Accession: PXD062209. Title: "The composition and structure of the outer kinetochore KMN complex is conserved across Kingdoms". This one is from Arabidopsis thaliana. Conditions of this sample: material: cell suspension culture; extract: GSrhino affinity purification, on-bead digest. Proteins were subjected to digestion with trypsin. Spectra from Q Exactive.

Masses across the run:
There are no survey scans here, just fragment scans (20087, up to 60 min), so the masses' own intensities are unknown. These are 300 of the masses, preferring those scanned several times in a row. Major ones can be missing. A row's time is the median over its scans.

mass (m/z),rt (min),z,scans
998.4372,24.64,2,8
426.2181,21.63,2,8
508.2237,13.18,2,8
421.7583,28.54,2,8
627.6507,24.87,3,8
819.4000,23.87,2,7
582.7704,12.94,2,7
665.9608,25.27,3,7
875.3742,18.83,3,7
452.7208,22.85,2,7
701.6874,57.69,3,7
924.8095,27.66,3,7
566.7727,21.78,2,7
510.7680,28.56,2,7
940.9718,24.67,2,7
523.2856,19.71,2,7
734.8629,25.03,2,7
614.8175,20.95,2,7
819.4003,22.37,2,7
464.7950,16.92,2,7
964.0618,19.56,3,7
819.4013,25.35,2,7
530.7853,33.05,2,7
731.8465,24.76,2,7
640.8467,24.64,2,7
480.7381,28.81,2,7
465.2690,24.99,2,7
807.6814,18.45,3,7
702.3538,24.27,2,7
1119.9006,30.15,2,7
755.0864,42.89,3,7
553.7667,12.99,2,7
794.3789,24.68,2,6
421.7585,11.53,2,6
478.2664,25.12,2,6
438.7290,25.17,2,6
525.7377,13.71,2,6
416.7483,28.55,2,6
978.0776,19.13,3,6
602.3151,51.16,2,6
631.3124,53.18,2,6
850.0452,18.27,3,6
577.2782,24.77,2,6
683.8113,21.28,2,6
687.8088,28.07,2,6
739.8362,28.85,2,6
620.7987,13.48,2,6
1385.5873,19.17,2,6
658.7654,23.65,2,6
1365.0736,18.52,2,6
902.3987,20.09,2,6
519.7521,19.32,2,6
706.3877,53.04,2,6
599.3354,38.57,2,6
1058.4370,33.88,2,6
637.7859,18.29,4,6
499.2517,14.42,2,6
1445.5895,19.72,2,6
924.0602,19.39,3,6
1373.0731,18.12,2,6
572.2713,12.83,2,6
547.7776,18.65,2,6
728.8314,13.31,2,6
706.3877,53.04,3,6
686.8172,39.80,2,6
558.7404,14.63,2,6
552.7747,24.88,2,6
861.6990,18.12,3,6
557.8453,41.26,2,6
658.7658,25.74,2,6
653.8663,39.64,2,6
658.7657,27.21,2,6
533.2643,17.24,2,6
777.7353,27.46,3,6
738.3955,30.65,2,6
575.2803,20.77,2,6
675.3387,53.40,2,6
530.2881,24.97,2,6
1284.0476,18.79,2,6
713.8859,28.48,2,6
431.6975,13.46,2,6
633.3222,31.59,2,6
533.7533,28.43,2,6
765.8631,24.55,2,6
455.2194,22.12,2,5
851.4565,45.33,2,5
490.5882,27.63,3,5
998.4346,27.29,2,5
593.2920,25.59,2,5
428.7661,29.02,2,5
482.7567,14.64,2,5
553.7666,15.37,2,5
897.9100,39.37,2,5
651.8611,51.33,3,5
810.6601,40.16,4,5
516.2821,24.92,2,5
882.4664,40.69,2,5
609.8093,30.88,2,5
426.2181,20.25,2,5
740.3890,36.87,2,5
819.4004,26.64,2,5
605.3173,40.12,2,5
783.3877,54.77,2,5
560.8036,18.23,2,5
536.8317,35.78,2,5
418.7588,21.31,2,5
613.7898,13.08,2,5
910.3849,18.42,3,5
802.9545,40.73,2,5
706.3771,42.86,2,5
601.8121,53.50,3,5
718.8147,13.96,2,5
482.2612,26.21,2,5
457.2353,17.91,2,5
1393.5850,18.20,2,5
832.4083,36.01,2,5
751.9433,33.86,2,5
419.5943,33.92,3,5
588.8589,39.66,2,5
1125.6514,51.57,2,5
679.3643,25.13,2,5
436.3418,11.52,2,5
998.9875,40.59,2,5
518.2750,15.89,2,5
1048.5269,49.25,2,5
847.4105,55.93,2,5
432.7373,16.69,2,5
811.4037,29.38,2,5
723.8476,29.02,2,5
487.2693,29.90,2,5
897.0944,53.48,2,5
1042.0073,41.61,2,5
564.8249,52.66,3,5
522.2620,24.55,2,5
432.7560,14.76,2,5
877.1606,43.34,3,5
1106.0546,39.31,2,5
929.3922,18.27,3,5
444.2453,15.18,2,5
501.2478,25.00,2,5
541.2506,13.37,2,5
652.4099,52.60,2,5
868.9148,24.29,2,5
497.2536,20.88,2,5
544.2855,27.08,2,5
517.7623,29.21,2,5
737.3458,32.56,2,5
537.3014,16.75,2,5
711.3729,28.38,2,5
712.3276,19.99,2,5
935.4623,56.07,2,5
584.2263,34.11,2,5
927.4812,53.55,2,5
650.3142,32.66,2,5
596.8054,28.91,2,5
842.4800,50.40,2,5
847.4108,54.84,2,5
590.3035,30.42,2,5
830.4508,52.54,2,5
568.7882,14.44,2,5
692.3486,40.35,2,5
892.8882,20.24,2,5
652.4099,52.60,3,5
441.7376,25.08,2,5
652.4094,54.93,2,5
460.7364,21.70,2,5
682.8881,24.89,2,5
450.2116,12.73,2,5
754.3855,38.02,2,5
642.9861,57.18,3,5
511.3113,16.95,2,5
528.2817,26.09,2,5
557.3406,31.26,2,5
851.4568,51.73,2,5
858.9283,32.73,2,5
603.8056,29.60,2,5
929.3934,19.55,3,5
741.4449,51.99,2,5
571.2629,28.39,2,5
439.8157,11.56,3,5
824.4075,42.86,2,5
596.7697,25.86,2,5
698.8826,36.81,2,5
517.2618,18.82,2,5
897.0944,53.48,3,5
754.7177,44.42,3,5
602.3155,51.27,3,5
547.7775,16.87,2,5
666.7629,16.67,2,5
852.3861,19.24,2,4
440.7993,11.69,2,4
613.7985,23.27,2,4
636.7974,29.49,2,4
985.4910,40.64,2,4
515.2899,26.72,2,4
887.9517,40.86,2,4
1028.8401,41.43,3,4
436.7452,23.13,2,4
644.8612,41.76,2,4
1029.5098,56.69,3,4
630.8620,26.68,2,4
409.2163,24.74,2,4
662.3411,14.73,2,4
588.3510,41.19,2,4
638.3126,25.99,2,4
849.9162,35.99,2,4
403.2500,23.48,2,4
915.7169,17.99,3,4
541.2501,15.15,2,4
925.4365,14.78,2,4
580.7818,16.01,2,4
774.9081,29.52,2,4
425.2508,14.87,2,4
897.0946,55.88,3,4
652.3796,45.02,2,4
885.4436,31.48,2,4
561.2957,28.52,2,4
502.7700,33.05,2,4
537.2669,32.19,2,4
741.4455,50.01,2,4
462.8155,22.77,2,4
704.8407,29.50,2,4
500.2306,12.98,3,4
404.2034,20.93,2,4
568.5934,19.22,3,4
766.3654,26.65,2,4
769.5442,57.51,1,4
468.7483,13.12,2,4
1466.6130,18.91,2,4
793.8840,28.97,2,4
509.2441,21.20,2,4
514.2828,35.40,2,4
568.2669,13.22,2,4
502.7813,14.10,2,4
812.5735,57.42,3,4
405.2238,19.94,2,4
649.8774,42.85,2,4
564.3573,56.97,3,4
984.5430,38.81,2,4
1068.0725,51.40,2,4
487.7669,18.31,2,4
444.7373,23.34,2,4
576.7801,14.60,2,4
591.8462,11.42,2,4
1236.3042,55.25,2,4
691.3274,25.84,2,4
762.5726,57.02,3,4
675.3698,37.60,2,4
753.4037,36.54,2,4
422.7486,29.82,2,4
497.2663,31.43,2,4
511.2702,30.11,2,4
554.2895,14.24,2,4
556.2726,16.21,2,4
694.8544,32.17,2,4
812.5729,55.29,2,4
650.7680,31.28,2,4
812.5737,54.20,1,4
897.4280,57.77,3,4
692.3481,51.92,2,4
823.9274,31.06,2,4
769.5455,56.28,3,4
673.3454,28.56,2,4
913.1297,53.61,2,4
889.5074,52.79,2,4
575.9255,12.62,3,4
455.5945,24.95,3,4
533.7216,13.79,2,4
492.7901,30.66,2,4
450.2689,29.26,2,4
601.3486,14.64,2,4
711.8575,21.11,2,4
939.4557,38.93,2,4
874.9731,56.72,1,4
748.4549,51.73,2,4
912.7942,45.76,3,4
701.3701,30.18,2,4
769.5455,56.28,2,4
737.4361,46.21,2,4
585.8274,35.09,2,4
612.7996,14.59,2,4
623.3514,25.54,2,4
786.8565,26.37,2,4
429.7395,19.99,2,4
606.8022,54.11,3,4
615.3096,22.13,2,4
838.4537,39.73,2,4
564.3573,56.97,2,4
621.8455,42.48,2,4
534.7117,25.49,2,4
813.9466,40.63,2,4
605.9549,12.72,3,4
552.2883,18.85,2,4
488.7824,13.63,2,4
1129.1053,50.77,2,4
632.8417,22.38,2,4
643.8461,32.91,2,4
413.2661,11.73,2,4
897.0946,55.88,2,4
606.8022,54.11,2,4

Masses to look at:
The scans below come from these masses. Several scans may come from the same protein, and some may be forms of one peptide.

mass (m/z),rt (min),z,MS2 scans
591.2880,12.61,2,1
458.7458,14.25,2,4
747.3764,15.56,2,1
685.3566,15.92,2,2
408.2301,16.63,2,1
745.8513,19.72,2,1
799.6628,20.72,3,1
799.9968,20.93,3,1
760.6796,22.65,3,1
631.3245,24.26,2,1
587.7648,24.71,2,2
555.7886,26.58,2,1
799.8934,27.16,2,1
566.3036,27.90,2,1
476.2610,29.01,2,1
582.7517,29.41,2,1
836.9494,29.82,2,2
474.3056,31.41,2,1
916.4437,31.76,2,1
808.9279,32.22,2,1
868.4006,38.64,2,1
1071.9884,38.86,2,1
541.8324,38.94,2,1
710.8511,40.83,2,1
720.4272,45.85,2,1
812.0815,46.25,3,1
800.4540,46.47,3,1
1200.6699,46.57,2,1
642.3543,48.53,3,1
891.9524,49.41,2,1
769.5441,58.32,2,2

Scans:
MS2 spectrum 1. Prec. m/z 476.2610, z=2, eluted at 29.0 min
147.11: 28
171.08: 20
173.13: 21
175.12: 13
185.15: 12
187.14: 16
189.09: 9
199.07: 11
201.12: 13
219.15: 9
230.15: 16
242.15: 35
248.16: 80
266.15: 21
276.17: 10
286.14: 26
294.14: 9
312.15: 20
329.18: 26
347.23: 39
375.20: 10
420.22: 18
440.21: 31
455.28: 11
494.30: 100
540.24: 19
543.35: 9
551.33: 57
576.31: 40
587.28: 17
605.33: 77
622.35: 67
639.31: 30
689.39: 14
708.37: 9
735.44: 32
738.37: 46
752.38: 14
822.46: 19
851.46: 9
Candidates:
#1 ESLQFVTK	99%
From: Eukaryotic translation initiation factor 3 subunit M (C24_LOCUS22223, A0A5S9Y4P9)
Peak labels: y1 +K = 147.11 | y2 +T = 248.16 | y3 +V = 347.23 | y4 +F = 494.30 | y5 +Q = 622.35 | y6 +L = 735.44 | y7 +S = 822.46 | y2-H2O = 230.15 | y5-NH3 = 605.33 | b2-H2O = 199.07 | b3-H2O = 312.15 | b4-H2O = 440.21 | b5-H2O = 587.28 | a2 = 189.09 | internal SL-CO = 173.13 | internal SL = 201.12 | internal LQ = 242.15 | internal SLQ = 329.18 | internal QFV = 375.20
Apparently also in the isolation window: STVHDVVLVGGSTR (3+, m/z 476.26): y1 = 175.12 | y2 = 276.17 | y4 = 420.22 | b5 = 540.24 | y6 = 576.31 | b6 = 639.31 | y7 = 689.39 | b7 = 738.37 | b8 = 851.46

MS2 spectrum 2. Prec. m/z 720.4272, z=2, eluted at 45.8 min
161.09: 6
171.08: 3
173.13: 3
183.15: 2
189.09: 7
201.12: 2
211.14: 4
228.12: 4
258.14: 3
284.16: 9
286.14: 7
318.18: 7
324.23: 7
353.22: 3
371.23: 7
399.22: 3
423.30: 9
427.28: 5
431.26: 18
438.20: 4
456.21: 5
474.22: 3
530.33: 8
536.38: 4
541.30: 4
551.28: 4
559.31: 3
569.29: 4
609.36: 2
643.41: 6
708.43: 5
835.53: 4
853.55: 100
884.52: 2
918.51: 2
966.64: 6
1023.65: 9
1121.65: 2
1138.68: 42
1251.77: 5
Candidates: not identified

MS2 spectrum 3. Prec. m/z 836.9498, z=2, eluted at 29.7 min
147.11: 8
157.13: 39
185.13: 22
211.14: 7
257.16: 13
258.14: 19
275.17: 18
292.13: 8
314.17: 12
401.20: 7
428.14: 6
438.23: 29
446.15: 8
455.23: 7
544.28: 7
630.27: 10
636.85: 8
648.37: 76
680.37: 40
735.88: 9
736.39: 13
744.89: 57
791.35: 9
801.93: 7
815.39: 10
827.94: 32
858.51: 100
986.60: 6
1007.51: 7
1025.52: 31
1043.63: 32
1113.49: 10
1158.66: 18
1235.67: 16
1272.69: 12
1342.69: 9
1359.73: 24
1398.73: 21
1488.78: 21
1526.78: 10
Candidates:
#1 AIESNDGKPLPLYQK	99%
From: Mitochondrial dicarboxylate/tricarboxylate transporter DTC (DTC, Q9C5M0)
Peak labels: y1 +K = 147.11 | y2 +Q = 275.17 | y3 +Y = 438.23 | y5 +PL = 648.37 | y7 +PL = 858.51 | y8 +K = 986.60 | y9 +G = 1043.63 | y10 +D = 1158.66 | y11 +N = 1272.69 | y11^2 = 636.85 | y12 +S = 1359.73 | y12^2 = 680.37 | y13 +E = 1488.78 | y13^2 = 744.89 | b2 +AI = 185.13 | b3 +E = 314.17 | b4 +S = 401.20 | b6 +ND = 630.27 | b8 +GK = 815.39 | b10 +PL = 1025.52 | b12 +PL = 1235.67 | b13 +Y = 1398.73 | b14 +Q = 1526.78 | y2-H2O = 257.16 | y2-NH3 = 258.14 | y12-NH3 = 1342.69 | y13-H2O^2 = 735.88 | b10-H2O = 1007.51 | a2 = 157.13 | parent-H2O^2 = 827.94 | internal PL = 211.14 | internal YQ = 292.13 | internal ESND = 446.15 | y13-H2O^2 iso1 = 736.39

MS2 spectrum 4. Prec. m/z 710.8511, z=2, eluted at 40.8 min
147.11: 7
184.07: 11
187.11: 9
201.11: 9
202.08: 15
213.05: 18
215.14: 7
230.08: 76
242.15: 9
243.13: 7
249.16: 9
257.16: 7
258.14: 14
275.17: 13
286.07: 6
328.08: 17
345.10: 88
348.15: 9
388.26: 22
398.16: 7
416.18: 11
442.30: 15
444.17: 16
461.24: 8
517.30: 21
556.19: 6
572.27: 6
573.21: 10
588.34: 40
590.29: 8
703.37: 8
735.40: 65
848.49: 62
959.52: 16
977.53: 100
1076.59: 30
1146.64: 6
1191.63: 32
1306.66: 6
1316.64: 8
Candidates:
#1 NDDVELFAELQK	99%
From: Rhodanese-like/PpiC domain-containing protein 12 (AXX17_At5g19260, A0A178UL75)
Peak labels: y1 +K = 147.11 | y2 +Q = 275.17 | y3 +L = 388.26 | y4 +E = 517.30 | y5 +A = 588.34 | y6 +F = 735.40 | y7 +L = 848.49 | y8 +E = 977.53 | y9 +V = 1076.59 | y10 +D = 1191.63 | y11 +D = 1306.66 | b2 +ND = 230.08 | b3 +D = 345.10 | b4 +V = 444.17 | b5 +E = 573.21 | y2-H2O = 257.16 | y2-NH3 = 258.14 | y8-H2O = 959.52 | b2-NH3 = 213.05 | b3-NH3 = 328.08 | b5-NH3 = 556.19 | a2 = 202.08 | a4 = 416.18 | internal EL-CO = 215.14 | internal LQ = 242.15 | internal EL = 243.13 | internal FAE = 348.15 | internal ELFA = 461.24

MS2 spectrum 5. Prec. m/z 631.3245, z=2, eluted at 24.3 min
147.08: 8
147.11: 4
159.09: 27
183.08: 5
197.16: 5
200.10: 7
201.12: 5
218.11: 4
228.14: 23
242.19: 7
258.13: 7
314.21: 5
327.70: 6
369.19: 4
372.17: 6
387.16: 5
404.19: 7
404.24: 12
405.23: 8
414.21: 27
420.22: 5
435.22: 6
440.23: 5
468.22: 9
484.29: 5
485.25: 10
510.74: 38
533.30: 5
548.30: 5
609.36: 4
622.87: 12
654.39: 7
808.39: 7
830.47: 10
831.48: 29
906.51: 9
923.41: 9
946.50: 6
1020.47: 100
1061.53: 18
Candidates:
#1 KIPDEMLSGGSK	99%
From: Coiled-coil domain-containing protein 86 (At2g31410, Q9SIC8)
Peak labels: y1 +K = 147.11 | y5 = 435.22 | y6 +L = 548.30 | y8 +EM = 808.39 | y9 +D = 923.41 | y10 +P = 1020.47 | y10^2 = 510.74 | b2 +KI = 242.19

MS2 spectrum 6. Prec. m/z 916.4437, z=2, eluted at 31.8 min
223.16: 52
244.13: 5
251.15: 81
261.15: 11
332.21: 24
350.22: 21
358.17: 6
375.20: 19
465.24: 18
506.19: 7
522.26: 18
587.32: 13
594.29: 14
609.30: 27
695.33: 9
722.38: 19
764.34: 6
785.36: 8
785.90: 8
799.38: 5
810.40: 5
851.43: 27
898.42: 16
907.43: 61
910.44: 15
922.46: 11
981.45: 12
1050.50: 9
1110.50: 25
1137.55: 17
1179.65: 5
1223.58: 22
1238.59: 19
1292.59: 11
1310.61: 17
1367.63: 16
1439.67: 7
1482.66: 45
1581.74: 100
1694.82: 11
Candidates:
#1 HLVDETSQAELSFNNK	99%
From: LOW protein: zinc finger CCCH domain protein (MYN8.5, Q9LV05)
Peak labels: y2 +NK = 261.15 | y3 +N = 375.20 | y4 +F = 522.26 | y5 +S = 609.30 | y6 +L = 722.38 | y7 +E = 851.43 | y8 +A = 922.46 | y9 +Q = 1050.50 | y10 +S = 1137.55 | y11 +T = 1238.59 | y12 +E = 1367.63 | y13 +D = 1482.66 | y14 +V = 1581.74 | y15 +L = 1694.82 | b2 +HL = 251.15 | b3 +V = 350.22 | b4 +D = 465.24 | b5 +E = 594.29 | b6 +T = 695.33 | b8 +SQ = 910.44 | b9 +A = 981.45 | b10 +E = 1110.50 | b11 +L = 1223.58 | b12 +S = 1310.61 | y2-NH3 = 244.13 | y3-NH3 = 358.17 | b3-H2O = 332.21 | b7-H2O = 764.34 | b12-H2O = 1292.59 | b13-H2O = 1439.67 | a2 = 223.16 | parent-H2O^2 = 907.43

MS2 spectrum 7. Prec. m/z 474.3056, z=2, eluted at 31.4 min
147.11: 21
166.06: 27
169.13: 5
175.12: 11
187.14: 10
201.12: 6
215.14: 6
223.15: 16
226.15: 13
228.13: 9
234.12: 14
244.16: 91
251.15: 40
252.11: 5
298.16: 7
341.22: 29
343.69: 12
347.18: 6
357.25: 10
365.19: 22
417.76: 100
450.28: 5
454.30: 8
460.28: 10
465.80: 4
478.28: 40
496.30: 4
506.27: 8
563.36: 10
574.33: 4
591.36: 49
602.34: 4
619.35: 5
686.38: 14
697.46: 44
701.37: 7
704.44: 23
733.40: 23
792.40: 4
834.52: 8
Candidates:
#1 IHNLLLPK	99%
From: Histone H2A.6 (RAT5, Q9LD28) (or a close relative)
Peak labels: y1 +K = 147.11 | y2 +P = 244.16 | y3 +L = 357.25 | y6 +NLL = 697.46 | y7 +H = 834.52 | y7^2 = 417.76 | b2 +IH = 251.15 | b3 +N = 365.19 | b4 +L = 478.28 | b5 +L = 591.36 | b6 +L = 704.44 | y2-H2O = 226.15 | b3-H2O = 347.18 | b5-NH3 = 574.33 | a2 = 223.15 | a4 = 450.28 | a5 = 563.36 | internal NL = 228.13 | internal HN = 252.11 | internal NLL = 341.22 | internal NLLL = 454.30

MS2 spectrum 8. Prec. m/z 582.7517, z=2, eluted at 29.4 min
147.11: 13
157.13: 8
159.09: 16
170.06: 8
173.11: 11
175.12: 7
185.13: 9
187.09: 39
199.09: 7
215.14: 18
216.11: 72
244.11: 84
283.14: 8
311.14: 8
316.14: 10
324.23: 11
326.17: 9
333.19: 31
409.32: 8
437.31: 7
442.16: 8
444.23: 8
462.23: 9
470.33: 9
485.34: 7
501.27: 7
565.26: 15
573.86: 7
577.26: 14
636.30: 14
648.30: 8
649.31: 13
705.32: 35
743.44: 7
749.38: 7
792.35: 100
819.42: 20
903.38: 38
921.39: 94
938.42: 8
Candidates:
#1 GWESGADEWK	99%
From: LOW protein: zinc finger CCCH domain protein (MYN8.5, Q9LV05)
Peak labels: y1 +K = 147.11 | y2 +W = 333.19 | y3 +E = 462.23 | y4 +D = 577.26 | y5 +A = 648.30 | y6 +G = 705.32 | y7 +S = 792.35 | y8 +E = 921.39 | b2 +GW = 244.11 | y3-H2O = 444.23 | y5-NH3^2 = 316.14 | y8-H2O = 903.38 | a2 = 216.11 | immonium W = 159.09

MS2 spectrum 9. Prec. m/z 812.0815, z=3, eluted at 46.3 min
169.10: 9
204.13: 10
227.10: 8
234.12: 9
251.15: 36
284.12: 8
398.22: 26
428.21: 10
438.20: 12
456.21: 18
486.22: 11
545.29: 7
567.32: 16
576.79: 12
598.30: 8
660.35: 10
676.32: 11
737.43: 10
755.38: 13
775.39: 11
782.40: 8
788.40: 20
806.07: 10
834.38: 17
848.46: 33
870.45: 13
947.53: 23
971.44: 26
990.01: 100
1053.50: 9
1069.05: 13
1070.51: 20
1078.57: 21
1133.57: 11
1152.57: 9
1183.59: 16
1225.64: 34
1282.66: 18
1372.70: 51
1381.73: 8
Candidates:
#1 APEGTPAAGGMLVVIVHSAEDVEGK	99%
From: Synaptotagmin-1 (SYT1, Q9SKR2)
Peak labels: y2 +GK = 204.13 | y8 = 834.38 | y9 +H = 971.44 | y9^2 = 486.22 | y10 +V = 1070.51 | y11 +I = 1183.59 | y12 +V = 1282.66 | y13 +V = 1381.73 | y17^2 = 870.45 | y20^2 +PAA = 990.01 | y22^2 +GT = 1069.05 | y23^2 +E = 1133.57 | y24^3 +P = 788.40 | b2 +AP = 169.10 | b5 +EGT = 456.21 | b12 = 1053.50 | b13 +V = 1152.57 | b5-H2O = 438.20 | a5 = 428.21 | parent-H2O^3 = 806.07 | internal PE = 227.10 | internal PEG = 284.12
Apparently also in the isolation window: LHFFMVGFAPLTSR (2+, m/z 811.93): b2 = 251.15 | b3 = 398.22 | b4 = 545.29 | b5 = 676.32 | b6 = 775.39 | y8 = 848.46 | y9 = 947.53 | y10 = 1078.57 | y11 = 1225.64 | y12 = 1372.70

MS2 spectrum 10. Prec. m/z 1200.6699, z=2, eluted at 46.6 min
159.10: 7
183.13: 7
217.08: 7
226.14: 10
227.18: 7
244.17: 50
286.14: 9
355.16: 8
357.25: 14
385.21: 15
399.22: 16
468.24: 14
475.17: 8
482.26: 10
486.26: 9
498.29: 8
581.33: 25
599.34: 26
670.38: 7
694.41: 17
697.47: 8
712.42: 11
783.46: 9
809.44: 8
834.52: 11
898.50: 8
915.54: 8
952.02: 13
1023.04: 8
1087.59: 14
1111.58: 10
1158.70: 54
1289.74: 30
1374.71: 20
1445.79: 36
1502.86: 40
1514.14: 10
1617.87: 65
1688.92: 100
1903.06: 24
Against scan 7, this peptide measures about 1452.73 Da heavier. The peaks in common include that scan's y2, y3, y6 and y7.
Candidates:
#1 LLGDVTIAN[Deamidated]GGVMPNIHNLLLPK	99%
From: Histone H2A.6 (RAT5, Q9LD28) (or a close relative)
Peak labels: y2 +PK = 244.17 | y3 +L = 357.25 | y6 +NLL = 697.47 | y7 +H = 834.52 | y10 +PNI = 1158.70 | y11 +M = 1289.74 | y14 +GGV = 1502.86 | y15 +N[Deamidated] = 1617.87 | y15^2 = 809.44 | y16 +A = 1688.92 | y18 +TI = 1903.06 | y18^2 = 952.02 | y21^2 +GDV = 1087.59 | b2 +LL = 227.18 | b4 +GD = 399.22 | b5 +V = 498.29 | b6 +T = 599.34 | b7 +I = 712.42 | b8 +A = 783.46 | b9 +N[Deamidated] = 898.50 | b12 +GGV = 1111.58 | b6-H2O = 581.33 | b7-H2O = 694.41 | internal LGD = 286.14 | internal LGDV = 385.21

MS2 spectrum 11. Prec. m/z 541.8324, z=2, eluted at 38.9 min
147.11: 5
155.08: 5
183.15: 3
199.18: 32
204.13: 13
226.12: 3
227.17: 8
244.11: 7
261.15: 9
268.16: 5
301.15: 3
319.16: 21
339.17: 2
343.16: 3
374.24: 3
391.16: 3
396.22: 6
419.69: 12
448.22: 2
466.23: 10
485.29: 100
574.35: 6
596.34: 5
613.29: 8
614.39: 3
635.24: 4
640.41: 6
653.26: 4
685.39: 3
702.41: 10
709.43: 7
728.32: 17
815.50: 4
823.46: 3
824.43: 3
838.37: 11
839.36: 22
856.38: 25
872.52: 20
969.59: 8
Candidates:
#1 IPGIQSLINK	99%
From: Phragmoplastin DRP1A (DRP1A, P42697)
Peak labels: y1 +K = 147.11 | y2 +N = 261.15 | y3 +I = 374.24 | y5 +SL = 574.35 | y6 +Q = 702.41 | y7 +I = 815.50 | y8 +G = 872.52 | y9^2 +P = 485.29 | b3 +IPG = 268.16 | b6 +IQS = 596.34 | b7 +L = 709.43 | y6-NH3 = 685.39 | a2 = 183.15 | internal PG = 155.08 | internal LI-CO = 199.18 | internal LI = 227.17 | internal PGIQ = 396.22

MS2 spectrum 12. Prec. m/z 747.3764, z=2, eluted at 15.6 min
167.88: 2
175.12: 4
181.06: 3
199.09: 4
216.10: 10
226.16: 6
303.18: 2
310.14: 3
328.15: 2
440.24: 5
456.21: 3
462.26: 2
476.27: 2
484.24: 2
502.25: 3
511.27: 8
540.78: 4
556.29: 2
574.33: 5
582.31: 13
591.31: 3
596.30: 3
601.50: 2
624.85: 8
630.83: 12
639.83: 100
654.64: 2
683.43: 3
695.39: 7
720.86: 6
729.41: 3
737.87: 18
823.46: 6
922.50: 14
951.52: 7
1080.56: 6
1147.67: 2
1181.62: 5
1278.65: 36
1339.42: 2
Candidates:
#1 SQPTEQQLAAHQR	99%
From: ARF guanine-nucleotide exchange factor GNOM (GN, Q42510)
Peak labels: y1 +R = 175.12 | y2 +Q = 303.18 | y3 +H = 440.24 | y4 +A = 511.27 | y5 +A = 582.31 | y6 +L = 695.39 | y7 +Q = 823.46 | y8 +Q = 951.52 | y8^2 = 476.27 | y9 +E = 1080.56 | y9^2 = 540.78 | y10 +T = 1181.62 | y10^2 = 591.31 | y11 +P = 1278.65 | y11^2 = 639.83 | b2 +SQ = 216.10 | b11^2 = 596.30 | y11-H2O^2 = 630.83 | internal PTE-H2O = 310.14 | internal PTE = 328.15 | internal QPTE = 456.21

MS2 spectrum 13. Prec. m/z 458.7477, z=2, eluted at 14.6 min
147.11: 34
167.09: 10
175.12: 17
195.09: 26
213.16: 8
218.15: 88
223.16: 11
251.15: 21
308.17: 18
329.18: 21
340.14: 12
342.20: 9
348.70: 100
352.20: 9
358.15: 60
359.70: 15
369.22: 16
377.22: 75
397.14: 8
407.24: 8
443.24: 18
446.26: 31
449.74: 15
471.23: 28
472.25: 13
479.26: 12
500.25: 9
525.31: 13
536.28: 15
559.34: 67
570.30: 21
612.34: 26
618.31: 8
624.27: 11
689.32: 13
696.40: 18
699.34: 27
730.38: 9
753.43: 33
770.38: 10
Candidates:
#1 YGHLVEAK	99%
From: Glycine-rich RNA-binding protein RZ1A (RZ1A, Q9LIN3)
Peak labels: y1 +K = 147.11 | y2 +A = 218.15 | y4 +VE = 446.26 | y5 +L = 559.34 | y6 +H = 696.40 | y6^2 = 348.70 | y7 +G = 753.43 | y7^2 = 377.22 | b3 +YGH = 358.15 | b4 +L = 471.23 | b5 +V = 570.30 | b6 +E = 699.34 | b7 +A = 770.38 | y3-H2O = 329.18 | b3-H2O = 340.14 | a4 = 443.24 | internal GH-CO = 167.09 | internal GH = 195.09 | internal LV = 213.16 | internal HL-CO = 223.16 | internal HL = 251.15 | internal GHL = 308.17 | internal LVE = 342.20 | internal GHLV = 407.24 | internal HLVE = 479.26

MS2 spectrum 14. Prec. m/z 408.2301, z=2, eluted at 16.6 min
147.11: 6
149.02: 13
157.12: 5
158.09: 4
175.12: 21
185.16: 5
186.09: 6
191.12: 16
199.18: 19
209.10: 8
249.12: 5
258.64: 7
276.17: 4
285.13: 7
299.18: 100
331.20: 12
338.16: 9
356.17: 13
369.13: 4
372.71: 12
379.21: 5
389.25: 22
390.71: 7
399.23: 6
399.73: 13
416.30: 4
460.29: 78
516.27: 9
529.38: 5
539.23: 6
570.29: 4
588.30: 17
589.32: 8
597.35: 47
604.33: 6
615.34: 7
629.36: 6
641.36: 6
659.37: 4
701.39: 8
Candidates:
#1 AFHALTR	99%
From: Mitochondrial dicarboxylate/tricarboxylate transporter DTC (DTC, Q9C5M0)
Peak labels: y1 +R = 175.12 | y2 +T = 276.17 | y3 +L = 389.25 | y4 +A = 460.29 | y5 +H = 597.35 | y5^2 = 299.18 | y6^2 +F = 372.71 | b3 +AFH = 356.17 | y1-NH3 = 158.09 | b3-H2O = 338.16 | a2 = 191.12 | parent-H2O^2 = 399.23 | internal HA = 209.10 | internal FH = 285.13

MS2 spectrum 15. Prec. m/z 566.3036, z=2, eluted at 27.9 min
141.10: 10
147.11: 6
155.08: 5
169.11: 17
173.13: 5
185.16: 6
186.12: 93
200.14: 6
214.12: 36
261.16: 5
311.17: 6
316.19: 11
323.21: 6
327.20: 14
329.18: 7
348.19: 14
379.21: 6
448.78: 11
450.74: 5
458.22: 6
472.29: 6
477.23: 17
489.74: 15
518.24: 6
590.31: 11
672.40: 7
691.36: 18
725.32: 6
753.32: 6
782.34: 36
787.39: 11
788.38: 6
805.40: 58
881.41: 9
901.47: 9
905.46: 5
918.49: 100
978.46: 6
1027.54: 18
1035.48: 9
Candidates:
#1 NVINTIESNK	99%
From: Eukaryotic translation initiation factor 3 subunit M (C24_LOCUS22223, A0A5S9Y4P9)
Peak labels: y1 +K = 147.11 | y2 +N = 261.16 | y3 +S = 348.19 | y4 +E = 477.23 | y5 +I = 590.31 | y6 +T = 691.36 | y7 +N = 805.40 | y8 +I = 918.49 | b2 +NV = 214.12 | b3 +I = 327.20 | y7-H2O = 787.39 | y7-NH3 = 788.38 | y8-NH3 = 901.47 | y8-H2O^2 = 450.74 | a2 = 186.12 | internal INT-H2O = 311.17 | internal INT = 329.18 | internal NTIE = 458.22

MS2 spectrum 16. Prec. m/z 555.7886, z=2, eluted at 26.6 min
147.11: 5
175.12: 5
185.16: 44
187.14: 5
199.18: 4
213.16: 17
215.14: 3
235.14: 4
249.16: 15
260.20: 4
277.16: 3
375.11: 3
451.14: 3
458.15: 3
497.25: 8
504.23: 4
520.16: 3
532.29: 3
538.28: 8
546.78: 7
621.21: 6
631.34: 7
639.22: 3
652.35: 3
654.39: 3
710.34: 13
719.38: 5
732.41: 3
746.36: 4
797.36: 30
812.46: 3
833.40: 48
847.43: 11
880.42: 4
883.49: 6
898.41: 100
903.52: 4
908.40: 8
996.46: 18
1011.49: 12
Candidates:
#1 VLTSGDDYIK	99%
From: LOW protein: zinc finger CCCH domain protein (MYN8.5, Q9LV05)
Peak labels: y1 +K = 147.11 | y2 +I = 260.20 | y4 +DY = 538.28 | y6 +GD = 710.34 | y7 +S = 797.36 | y8 +T = 898.41 | y9 +L = 1011.49 | b2 +VL = 213.16 | y9-H2O^2 = 497.25 | a2 = 185.16 | parent-H2O^2 = 546.78 | internal LT-CO = 187.14 | internal LT = 215.14 | internal YI-CO = 249.16 | internal YI = 277.16 | internal SGDD = 375.11

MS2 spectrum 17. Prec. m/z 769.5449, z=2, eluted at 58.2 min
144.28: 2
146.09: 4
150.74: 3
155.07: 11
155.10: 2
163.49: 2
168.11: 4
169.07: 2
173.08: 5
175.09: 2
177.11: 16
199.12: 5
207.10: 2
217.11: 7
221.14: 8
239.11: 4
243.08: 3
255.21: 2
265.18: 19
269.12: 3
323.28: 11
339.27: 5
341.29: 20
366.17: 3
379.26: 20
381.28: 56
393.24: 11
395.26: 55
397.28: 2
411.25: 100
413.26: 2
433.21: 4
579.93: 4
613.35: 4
Candidates: no reliable match

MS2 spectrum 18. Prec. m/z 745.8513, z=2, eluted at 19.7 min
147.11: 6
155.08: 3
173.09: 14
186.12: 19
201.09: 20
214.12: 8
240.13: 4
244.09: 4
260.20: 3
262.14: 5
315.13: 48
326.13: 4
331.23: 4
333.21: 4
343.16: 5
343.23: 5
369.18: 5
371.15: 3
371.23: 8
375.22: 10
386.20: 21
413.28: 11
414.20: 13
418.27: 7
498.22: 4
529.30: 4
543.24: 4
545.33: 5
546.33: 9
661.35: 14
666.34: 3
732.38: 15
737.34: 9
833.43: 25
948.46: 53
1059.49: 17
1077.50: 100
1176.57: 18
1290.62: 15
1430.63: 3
Candidates:
#1 AENVEDTADQSAIK	99%
From: AP-2 complex subunit alpha-1 (ALPHA-ADR, Q8LPL6) (or a close relative)
Peak labels: y1 +K = 147.11 | y2 +I = 260.20 | y3 +A = 331.23 | y4 +S = 418.27 | y5 +Q = 546.33 | y6 +D = 661.35 | y7 +A = 732.38 | y8 +T = 833.43 | y9 +D = 948.46 | y10 +E = 1077.50 | y11 +V = 1176.57 | y12 +N = 1290.62 | b2 +AE = 201.09 | b3 +N = 315.13 | b4 +V = 414.20 | b5 +E = 543.24 | y5-NH3 = 529.30 | y10-H2O = 1059.49 | a2 = 173.09 | a4 = 386.20 | parent-NH3^2 = 737.34 | internal NV-CO = 186.12 | internal NV = 214.12 | internal EN = 244.09 | internal ENV = 343.16

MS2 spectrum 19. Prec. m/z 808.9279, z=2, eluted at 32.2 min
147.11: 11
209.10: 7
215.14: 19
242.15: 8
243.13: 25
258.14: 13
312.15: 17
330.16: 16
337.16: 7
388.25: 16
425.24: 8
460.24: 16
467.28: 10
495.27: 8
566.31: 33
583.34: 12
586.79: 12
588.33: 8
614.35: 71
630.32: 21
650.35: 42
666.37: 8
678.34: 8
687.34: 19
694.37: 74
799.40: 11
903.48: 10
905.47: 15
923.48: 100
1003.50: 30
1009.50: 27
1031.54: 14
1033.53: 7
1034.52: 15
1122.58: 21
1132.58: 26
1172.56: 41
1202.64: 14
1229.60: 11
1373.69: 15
Candidates:
#1 LLMHAQPPDPELQK	99%
From: AP-2 complex subunit alpha-1 (ALPHA-ADR, Q8LPL6) (or a close relative)
Peak labels: y1 +K = 147.11 | y3 +LQ = 388.25 | y5 +PE = 614.35 | y8 +PPD = 923.48 | y10 +AQ = 1122.58 | y11^2 +H = 630.32 | b4 = 495.27 | b5 +A = 566.31 | b6 +Q = 694.37 | b9 +PPD = 1003.50 | b11 +PE = 1229.60 | y2-NH3 = 258.14 | y8-H2O = 905.47 | y9-H2O = 1033.53 | y9-NH3 = 1034.52 | a4 = 467.28 | internal HA = 209.10 | internal EL-CO = 215.14 | internal LQ = 242.15 | internal EL = 243.13 | internal HAQ = 337.16

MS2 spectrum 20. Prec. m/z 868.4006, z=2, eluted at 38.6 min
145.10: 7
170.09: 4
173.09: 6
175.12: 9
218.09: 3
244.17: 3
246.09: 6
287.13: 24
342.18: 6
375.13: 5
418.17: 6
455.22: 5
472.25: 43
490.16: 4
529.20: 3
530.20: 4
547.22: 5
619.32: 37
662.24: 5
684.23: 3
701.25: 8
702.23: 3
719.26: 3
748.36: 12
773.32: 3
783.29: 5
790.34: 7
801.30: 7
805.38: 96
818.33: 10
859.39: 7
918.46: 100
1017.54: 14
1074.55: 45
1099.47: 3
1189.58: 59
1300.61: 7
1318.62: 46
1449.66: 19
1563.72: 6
Candidates:
#1 TANMEDGVLGEFPAER	99%
From: LOW protein: zinc finger CCCH domain protein (MYN8.5, Q9LV05)
Peak labels: y1 +R = 175.12 | y4 +PAE = 472.25 | y5 +F = 619.32 | y6 +E = 748.36 | y7 +G = 805.38 | y8 +L = 918.46 | y9 +V = 1017.54 | y10 +G = 1074.55 | y11 +D = 1189.58 | y12 +E = 1318.62 | y13 +M = 1449.66 | y14 +N = 1563.72 | b2 +TA = 173.09 | b3 +N = 287.13 | b4 +M = 418.17 | b5 +E = 547.22 | b6 +D = 662.24 | b7 +G = 719.26 | b8 +V = 818.33 | y4-NH3 = 455.22 | y12-H2O = 1300.61 | b5-H2O = 529.20 | b7-H2O = 701.25 | b7-NH3 = 702.23 | b8-NH3 = 801.30 | b11-H2O = 1099.47 | a2 = 145.10 | a8 = 790.34 | parent-H2O^2 = 859.39 | internal NM-CO = 218.09 | internal NM = 246.09 | internal NME = 375.13 | internal NMED = 490.16

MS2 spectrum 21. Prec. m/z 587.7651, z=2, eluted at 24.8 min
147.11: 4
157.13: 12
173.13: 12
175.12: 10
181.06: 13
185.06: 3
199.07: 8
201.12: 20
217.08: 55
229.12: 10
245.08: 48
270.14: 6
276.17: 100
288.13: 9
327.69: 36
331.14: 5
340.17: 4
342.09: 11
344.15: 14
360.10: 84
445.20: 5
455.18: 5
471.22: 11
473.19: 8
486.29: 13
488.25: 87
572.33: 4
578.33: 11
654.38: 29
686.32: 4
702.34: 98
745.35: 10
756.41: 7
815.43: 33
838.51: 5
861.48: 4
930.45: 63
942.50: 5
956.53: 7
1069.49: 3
Candidates:
#1 DEDLDVPDTR	99%
From: Nuclear speckle RNA-binding protein A (NSRA, A1A6K6)
Peak labels: y1 +R = 175.12 | y2 +T = 276.17 | y4 +PD = 488.25 | y6 +DV = 702.34 | y7 +L = 815.43 | y8 +D = 930.45 | b2 +DE = 245.08 | b3 +D = 360.10 | b4 +L = 473.19 | y4-NH3 = 471.22 | b3-H2O = 342.09 | b4-H2O = 455.18 | a2 = 217.08 | internal DL-CO = 201.12 | internal DL = 229.12 | internal DLD = 344.15

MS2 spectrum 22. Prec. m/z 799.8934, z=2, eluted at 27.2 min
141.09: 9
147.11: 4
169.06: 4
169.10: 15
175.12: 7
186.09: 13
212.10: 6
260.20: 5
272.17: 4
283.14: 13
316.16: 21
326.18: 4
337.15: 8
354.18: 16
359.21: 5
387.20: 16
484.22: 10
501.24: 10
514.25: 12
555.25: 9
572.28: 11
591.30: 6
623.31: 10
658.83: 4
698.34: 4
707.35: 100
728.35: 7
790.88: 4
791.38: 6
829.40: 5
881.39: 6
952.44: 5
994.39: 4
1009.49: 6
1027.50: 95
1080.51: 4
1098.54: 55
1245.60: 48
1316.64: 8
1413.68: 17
Candidates:
#1 ANPAFAPTTHSDELK	99%
From: M phase phosphoprotein 10 (MPP10, Q9FJY5)
Peak labels: y1 +K = 147.11 | y2 +L = 260.20 | y5 +SDE = 591.30 | y6 +H = 728.35 | y7 +T = 829.40 | y9 +PT = 1027.50 | y9^2 = 514.25 | y10 +A = 1098.54 | y11 +F = 1245.60 | y11^2 = 623.31 | y12 +A = 1316.64 | y12^2 = 658.83 | y13 +P = 1413.68 | y13^2 = 707.35 | b2 +AN = 186.09 | b3 +P = 283.14 | b4 +A = 354.18 | b5 +F = 501.24 | b6 +A = 572.28 | y9-H2O = 1009.49 | y13-H2O^2 = 698.34 | b2-NH3 = 169.06 | b4-NH3 = 337.15 | b5-NH3 = 484.22 | b6-NH3 = 555.25 | a4 = 326.18 | parent-H2O^2 = 790.88 | parent-NH3^2 = 791.38 | internal PA = 169.10 | internal NP = 212.10 | internal PAF = 316.16 | internal PAFA = 387.20

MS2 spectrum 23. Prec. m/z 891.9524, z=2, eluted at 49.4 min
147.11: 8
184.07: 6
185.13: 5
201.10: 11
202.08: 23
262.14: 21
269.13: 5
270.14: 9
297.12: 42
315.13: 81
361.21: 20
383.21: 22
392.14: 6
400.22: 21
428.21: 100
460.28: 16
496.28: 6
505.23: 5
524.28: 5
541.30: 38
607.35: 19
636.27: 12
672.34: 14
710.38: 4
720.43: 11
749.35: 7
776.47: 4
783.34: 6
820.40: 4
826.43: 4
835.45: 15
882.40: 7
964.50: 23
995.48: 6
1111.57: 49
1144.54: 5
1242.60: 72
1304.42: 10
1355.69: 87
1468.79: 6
Candidates:
#1 [Acetyl]-ASNIIMFEDIFVVDK	99%
From: DNA-directed RNA polymerases II, IV and V subunit 8B (NRPB8B, Q9M1A8)
Peak labels: y1 +K = 147.11 | y2 +D = 262.14 | y3 +V = 361.21 | y4 +V = 460.28 | y5 +F = 607.35 | y6 +I = 720.43 | y7 +D = 835.45 | y8 +E = 964.50 | y9 +F = 1111.57 | y10 +M = 1242.60 | y11 +I = 1355.69 | y12 +I = 1468.79 | b3 +[Acetyl]-ASN = 315.13 | b4 +I = 428.21 | b5 +I = 541.30 | b6 +M = 672.34 | b3-H2O = 297.12 | b5-NH3 = 524.28 | a4 = 400.22 | internal SN-H2O = 184.07 | internal SN = 202.08 | internal FED = 392.14 | internal FEDI = 505.23

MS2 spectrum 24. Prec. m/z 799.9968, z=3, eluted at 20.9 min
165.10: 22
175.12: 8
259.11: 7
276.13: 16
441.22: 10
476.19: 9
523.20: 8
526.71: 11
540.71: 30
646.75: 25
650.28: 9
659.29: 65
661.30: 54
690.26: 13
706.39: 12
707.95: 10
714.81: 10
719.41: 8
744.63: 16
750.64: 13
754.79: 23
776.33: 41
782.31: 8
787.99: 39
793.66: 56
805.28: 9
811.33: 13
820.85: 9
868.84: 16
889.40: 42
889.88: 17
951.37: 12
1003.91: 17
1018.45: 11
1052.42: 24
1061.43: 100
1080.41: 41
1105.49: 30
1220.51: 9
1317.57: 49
Candidates:
#1 FQDNDHGHEPDSELDGYHER selected as M+1	99%
From: LOW protein: zinc finger CCCH domain protein (MYN8.5, Q9LV05)
Peak labels: y1 +R = 175.12 | y3 +HE = 441.22 | y5 +GY = 661.30 | y6 +D = 776.33 | y9 +SEL = 1105.49 | y10 +D = 1220.51 | y11 +P = 1317.57 | y11^2 = 659.29 | y14^2 +GHE = 820.85 | y17^2 +NDH = 1003.91 | y18^2 +D = 1061.43 | y18^3 = 707.95 | y19^3 +Q = 750.64 | b2 +FQ = 276.13 | b8 = 951.37 | b8^2 = 476.19 | b9 +E = 1080.41 | b9^2 = 540.71 | b11^2 +PD = 646.75 | b12^2 +S = 690.26 | b13^2 +E = 754.79 | b14^2 +L = 811.33 | b15^2 +D = 868.84 | y11-H2O^2 = 650.28 | y12-H2O^2 = 714.81 | y18-H2O^2 = 1052.42 | b2-NH3 = 259.11 | parent-H2O^3 = 793.66

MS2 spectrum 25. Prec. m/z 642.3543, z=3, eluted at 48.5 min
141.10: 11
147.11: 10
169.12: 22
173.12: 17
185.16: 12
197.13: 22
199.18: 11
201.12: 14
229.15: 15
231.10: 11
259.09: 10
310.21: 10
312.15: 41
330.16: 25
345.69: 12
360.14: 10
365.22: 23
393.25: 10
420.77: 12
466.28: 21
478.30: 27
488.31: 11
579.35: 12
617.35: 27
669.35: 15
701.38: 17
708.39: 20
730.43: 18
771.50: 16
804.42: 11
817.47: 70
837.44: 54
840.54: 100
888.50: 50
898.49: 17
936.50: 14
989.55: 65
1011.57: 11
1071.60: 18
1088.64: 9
Candidates:
#1 PAPVITEEVTASLEDLIK	99%
From: M phase phosphoprotein 10 (MPP10, Q9FJY5)
Peak labels: y1 +K = 147.11 | y4 +DLI = 488.31 | y5 +E = 617.35 | y6 +L = 730.43 | y7 +S = 817.47 | y8 +A = 888.50 | y9 +T = 989.55 | y10 +V = 1088.64 | b4 = 365.22 | b5 +I = 478.30 | b6 +T = 579.35 | b7 +E = 708.39 | b8 +E = 837.44 | b9 +V = 936.50 | y10-NH3 = 1071.60 | a2 = 141.10 | internal PV = 197.13 | internal VT = 201.12 | internal TE = 231.10 | internal EE = 259.09 | internal PVI = 310.21 | internal EVT-H2O = 312.15 | internal EVT = 330.16 | internal TEE = 360.14

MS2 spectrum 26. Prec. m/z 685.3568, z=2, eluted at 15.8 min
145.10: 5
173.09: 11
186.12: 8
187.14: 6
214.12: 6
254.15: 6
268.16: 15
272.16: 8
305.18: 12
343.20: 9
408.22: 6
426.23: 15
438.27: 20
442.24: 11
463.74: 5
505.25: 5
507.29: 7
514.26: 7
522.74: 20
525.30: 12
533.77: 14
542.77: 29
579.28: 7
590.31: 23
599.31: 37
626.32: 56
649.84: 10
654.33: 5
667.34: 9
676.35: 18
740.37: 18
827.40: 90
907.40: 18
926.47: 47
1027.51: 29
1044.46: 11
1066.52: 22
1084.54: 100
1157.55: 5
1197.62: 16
Candidates:
#1 ATIGTVSNPSHGTK	99%
From: Large ribosomal subunit protein uL2my, C-terminal part (RPL2-C, Q8VZU4)
Peak labels: y3 +GTK = 305.18 | y4 +H = 442.24 | y6 +PS = 626.32 | y7 +N = 740.37 | y8 +S = 827.40 | y9 +V = 926.47 | y9^2 = 463.74 | y10 +T = 1027.51 | y10^2 = 514.26 | y11 +G = 1084.54 | y11^2 = 542.77 | y12 +I = 1197.62 | y12^2 = 599.31 | y13^2 +T = 649.84 | b2 +AT = 173.09 | b4 +IG = 343.20 | y10-H2O^2 = 505.25 | y11-H2O = 1066.52 | y11-H2O^2 = 533.77 | y12-H2O^2 = 590.31 | b3-H2O = 268.16 | b5-H2O = 426.23 | b6-H2O = 525.30 | a2 = 145.10 | parent-H2O^2 = 676.35 | internal TIG-H2O = 254.15 | internal TIG = 272.16

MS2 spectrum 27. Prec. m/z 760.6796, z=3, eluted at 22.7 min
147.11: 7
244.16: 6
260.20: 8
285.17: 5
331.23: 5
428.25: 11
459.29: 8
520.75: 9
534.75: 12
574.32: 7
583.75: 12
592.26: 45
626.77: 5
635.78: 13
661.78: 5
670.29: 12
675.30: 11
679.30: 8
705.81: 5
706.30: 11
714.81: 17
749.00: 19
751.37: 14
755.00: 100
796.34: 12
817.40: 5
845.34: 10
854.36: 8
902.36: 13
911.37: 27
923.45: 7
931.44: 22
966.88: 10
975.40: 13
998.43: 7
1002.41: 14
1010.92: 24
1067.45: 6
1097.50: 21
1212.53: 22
Candidates: none found

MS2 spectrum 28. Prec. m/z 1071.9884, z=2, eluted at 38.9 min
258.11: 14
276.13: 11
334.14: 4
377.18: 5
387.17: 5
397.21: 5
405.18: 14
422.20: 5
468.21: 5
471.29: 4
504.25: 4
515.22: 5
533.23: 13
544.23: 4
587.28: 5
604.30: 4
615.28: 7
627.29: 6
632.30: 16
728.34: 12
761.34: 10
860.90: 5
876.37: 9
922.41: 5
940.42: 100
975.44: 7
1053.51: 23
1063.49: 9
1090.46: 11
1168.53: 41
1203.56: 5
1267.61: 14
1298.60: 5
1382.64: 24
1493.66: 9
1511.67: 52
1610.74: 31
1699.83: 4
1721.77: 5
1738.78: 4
Candidates:
#1 AGEFQVEDVDIPDTTESYK	99%
From: Actin-related protein 4 (ARP4, Q84M92)
Peak labels: y3 +SYK = 397.21 | y5 +TE = 627.29 | y6 +T = 728.34 | y8 +PD = 940.42 | y9 +I = 1053.51 | y10 +D = 1168.53 | y11 +V = 1267.61 | y12 +D = 1382.64 | y13 +E = 1511.67 | y14 +V = 1610.74 | y15 +Q = 1738.78 | b3 +AGE = 258.11 | b4 +F = 405.18 | b5 +Q = 533.23 | b6 +V = 632.30 | b7 +E = 761.34 | b8 +D = 876.37 | b9 +V = 975.44 | b10 +D = 1090.46 | b11 +I = 1203.56 | y8-H2O = 922.41 | y13-H2O = 1493.66 | y15-NH3 = 1721.77 | y15-H2O^2 = 860.90 | b4-H2O = 387.17 | b5-H2O = 515.22 | b6-NH3 = 615.28 | a4 = 377.18 | a6 = 604.30 | internal FQ = 276.13 | internal GEF = 334.14 | internal EFQV = 504.25 | internal PDTTE = 544.23

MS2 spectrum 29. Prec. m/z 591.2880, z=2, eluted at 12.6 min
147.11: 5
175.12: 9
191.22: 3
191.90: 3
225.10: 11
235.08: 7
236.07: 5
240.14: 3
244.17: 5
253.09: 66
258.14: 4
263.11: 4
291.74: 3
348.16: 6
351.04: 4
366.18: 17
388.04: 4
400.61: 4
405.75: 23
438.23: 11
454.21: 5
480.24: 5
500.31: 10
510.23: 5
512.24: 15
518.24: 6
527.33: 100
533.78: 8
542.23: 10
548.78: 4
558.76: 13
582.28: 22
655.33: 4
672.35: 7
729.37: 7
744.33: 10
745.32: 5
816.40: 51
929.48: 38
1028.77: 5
Candidates:
#1 DHISGPHYQK	99%
From: Mediator of RNA polymerase II transcription subunit 33A (MED33A, Q9LUG9)
Peak labels: y1 +K = 147.11 | y3 +YQ = 438.23 | y5 +PH = 672.35 | y6 +G = 729.37 | y7 +S = 816.40 | y8 +I = 929.48 | y9^2 +H = 533.78 | b2 +DH = 253.09 | b3 +I = 366.18 | b5 +SG = 510.23 | b7 +PH = 744.33 | b8^2 +Y = 454.21 | b9^2 +Q = 518.24 | y2-NH3 = 258.14 | y5-NH3 = 655.33 | b2-H2O = 235.08 | b3-H2O = 348.16 | a2 = 225.10 | parent-H2O^2 = 582.28

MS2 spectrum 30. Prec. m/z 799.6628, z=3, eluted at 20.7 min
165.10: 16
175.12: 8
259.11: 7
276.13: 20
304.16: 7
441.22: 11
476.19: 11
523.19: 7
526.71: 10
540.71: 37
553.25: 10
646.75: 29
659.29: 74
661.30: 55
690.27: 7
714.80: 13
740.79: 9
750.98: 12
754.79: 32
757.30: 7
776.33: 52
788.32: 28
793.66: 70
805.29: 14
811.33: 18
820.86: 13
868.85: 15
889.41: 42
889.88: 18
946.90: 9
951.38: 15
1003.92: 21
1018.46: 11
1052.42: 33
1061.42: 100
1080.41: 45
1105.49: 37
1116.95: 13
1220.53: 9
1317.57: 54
Candidates:
#1 FQDNDHGHEPDSELDGYHER	99%
From: LOW protein: zinc finger CCCH domain protein (MYN8.5, Q9LV05)
Peak labels: y1 +R = 175.12 | y2 +E = 304.16 | y3 +H = 441.22 | y5 +GY = 661.30 | y6 +D = 776.33 | y8 +EL = 1018.46 | y9 +S = 1105.49 | y9^2 = 553.25 | y10 +D = 1220.53 | y11 +P = 1317.57 | y11^2 = 659.29 | y14^2 +GHE = 820.86 | y16^2 +DH = 946.90 | y17^2 +N = 1003.92 | y18^2 +D = 1061.42 | b2 +FQ = 276.13 | b6 = 757.30 | b8 +GH = 951.38 | b8^2 = 476.19 | b9 +E = 1080.41 | b9^2 = 540.71 | b11^2 +PD = 646.75 | b12^2 +S = 690.27 | b13^2 +E = 754.79 | b14^2 +L = 811.33 | b15^2 +D = 868.85 | y12-H2O^2 = 714.80 | y18-H2O^2 = 1052.42 | y19-NH3^2 = 1116.95 | b2-NH3 = 259.11 | parent-H2O^3 = 793.66

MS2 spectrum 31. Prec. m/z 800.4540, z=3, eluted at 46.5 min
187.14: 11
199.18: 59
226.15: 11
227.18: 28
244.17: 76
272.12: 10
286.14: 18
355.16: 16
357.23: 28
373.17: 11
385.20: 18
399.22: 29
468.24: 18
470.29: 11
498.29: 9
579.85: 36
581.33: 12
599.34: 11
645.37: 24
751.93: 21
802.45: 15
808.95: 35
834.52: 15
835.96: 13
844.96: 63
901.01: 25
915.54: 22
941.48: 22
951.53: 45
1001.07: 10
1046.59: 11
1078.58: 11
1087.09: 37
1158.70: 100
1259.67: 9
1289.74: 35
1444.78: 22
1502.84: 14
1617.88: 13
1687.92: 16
Against scan 10, the neutral mass is about 0.99 Da lighter. The peaks in common include scan 10's b4, b5, b6, y2, y7, y10, y11 and y14. Shifted by that mass, divided by the ion's charge: scan 10's y15^2 to 808.95, y16 to 1687.92, y18^2 to 951.53, y21^2 to 1087.09.
Candidates:
#1 LLGDVTIANGGVMPNIHNLLLPK	99%
From: Histone H2A.6 (RAT5, Q9LD28) (or a close relative)
Peak labels: y2 +PK = 244.17 | y7 = 834.52 | y10 +PNI = 1158.70 | y10^2 = 579.85 | y11 +M = 1289.74 | y11^2 = 645.37 | y14 +GGV = 1502.84 | y14^2 = 751.93 | y15^2 +N = 808.95 | y16 +A = 1687.92 | y17^2 +I = 901.01 | y18^2 +T = 951.53 | y19^2 +V = 1001.07 | y21^2 +GD = 1087.09 | b2 +LL = 227.18 | b4 +GD = 399.22 | b5 +V = 498.29 | b6 +T = 599.34 | b21^2 = 1078.58 | y2-H2O = 226.15 | y16-NH3^2 = 835.96 | b6-H2O = 581.33 | a2 = 199.18 | internal GDV = 272.12 | internal LGD = 286.14 | internal GDVT = 373.17 | internal LGDV = 385.20

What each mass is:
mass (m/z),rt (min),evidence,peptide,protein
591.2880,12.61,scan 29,DHISGPHYQK,MED33A
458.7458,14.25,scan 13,YGHLVEAK,RZ1A
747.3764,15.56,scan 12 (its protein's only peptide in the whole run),SQPTEQQLAAHQR,GN (rests on one peptide)
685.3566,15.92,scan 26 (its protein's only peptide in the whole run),ATIGTVSNPSHGTK,RPL2-C (rests on one peptide)
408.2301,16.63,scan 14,AFHALTR,DTC
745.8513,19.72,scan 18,AENVEDTADQSAIK,ALPHA-ADR (or a close relative)
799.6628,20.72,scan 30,FQDNDHGHEPDSELDGYHER,MYN8.5
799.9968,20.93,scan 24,FQDNDHGHEPDSELDGYHER selected as M+1,MYN8.5
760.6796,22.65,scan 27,unknown,-
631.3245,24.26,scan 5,KIPDEMLSGGSK,Coiled-coil domain-containing protein 86 (Q9SIC8)
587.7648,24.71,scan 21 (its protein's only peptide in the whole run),DEDLDVPDTR,NSRA (rests on one peptide)
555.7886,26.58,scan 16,VLTSGDDYIK,MYN8.5
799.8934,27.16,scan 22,ANPAFAPTTHSDELK,MPP10
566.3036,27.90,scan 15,NVINTIESNK,Eukaryotic translation initiation factor 3 subunit M (A0A5S9Y4P9)
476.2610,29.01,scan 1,ESLQFVTK,Eukaryotic translation initiation factor 3 subunit M (A0A5S9Y4P9)
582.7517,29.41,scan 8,GWESGADEWK,MYN8.5
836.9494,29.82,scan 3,AIESNDGKPLPLYQK,DTC
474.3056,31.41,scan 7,IHNLLLPK,RAT5 (or a close relative)
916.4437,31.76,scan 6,HLVDETSQAELSFNNK,MYN8.5
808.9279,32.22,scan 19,LLMHAQPPDPELQK,ALPHA-ADR (or a close relative)
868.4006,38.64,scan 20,TANMEDGVLGEFPAER,MYN8.5
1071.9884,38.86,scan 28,AGEFQVEDVDIPDTTESYK,ARP4
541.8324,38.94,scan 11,IPGIQSLINK,DRP1A
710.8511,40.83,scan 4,NDDVELFAELQK,Rhodanese-like/PpiC domain-containing protein 12 (A0A178UL75)
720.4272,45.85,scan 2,unknown,-
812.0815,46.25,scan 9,APEGTPAAGGMLVVIVHSAEDVEGK,SYT1
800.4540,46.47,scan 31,LLGDVTIANGGVMPNIHNLLLPK,RAT5 (or a close relative)
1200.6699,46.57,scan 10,LLGDVTIAN[Deamidated]GGVMPNIHNLLLPK,RAT5 (or a close relative)
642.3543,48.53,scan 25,PAPVITEEVTASLEDLIK,MPP10
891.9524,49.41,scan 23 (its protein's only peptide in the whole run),[Acetyl]-ASNIIMFEDIFVVDK,NRPB8B (rests on one peptide)
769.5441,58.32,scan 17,unknown,-

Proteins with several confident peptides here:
- Scans 1 and 15: 2 peptides of Eukaryotic translation initiation factor 3 subunit M (C24_LOCUS22223, A0A5S9Y4P9). These scans cover residues 196-203 and 386-395 of its 413 residues.
- Scans 3 and 14: 2 peptides of Mitochondrial dicarboxylate/tricarboxylate transporter DTC (DTC, Q9C5M0). These scans cover residues 94-108 and 150-156 of its 298 residues.
- Scans 6, 8, 16, 20, 24 and 30: 5 peptides of LOW protein: zinc finger CCCH domain protein (MYN8.5, Q9LV05). These scans cover residues 219-228, 284-303, 502-517, 574-589 and 760-769 of its 1181 residues.
- Scans 7, 10 and 31: 2 peptides of Histone H2A.6 (RAT5, Q9LD28). These scans cover residues 98-120 of its 130 residues. Each could also come from a close relative.
- Scans 18 and 19: 2 peptides of AP-2 complex subunit alpha-1 (ALPHA-ADR, Q8LPL6). These scans cover residues 537-550 and 605-618 of its 1012 residues. Each could also come from a close relative.
- Scans 22 and 25: 2 peptides of M phase phosphoprotein 10 (MPP10, Q9FJY5). These scans cover residues 335-352 and 401-415 of its 524 residues.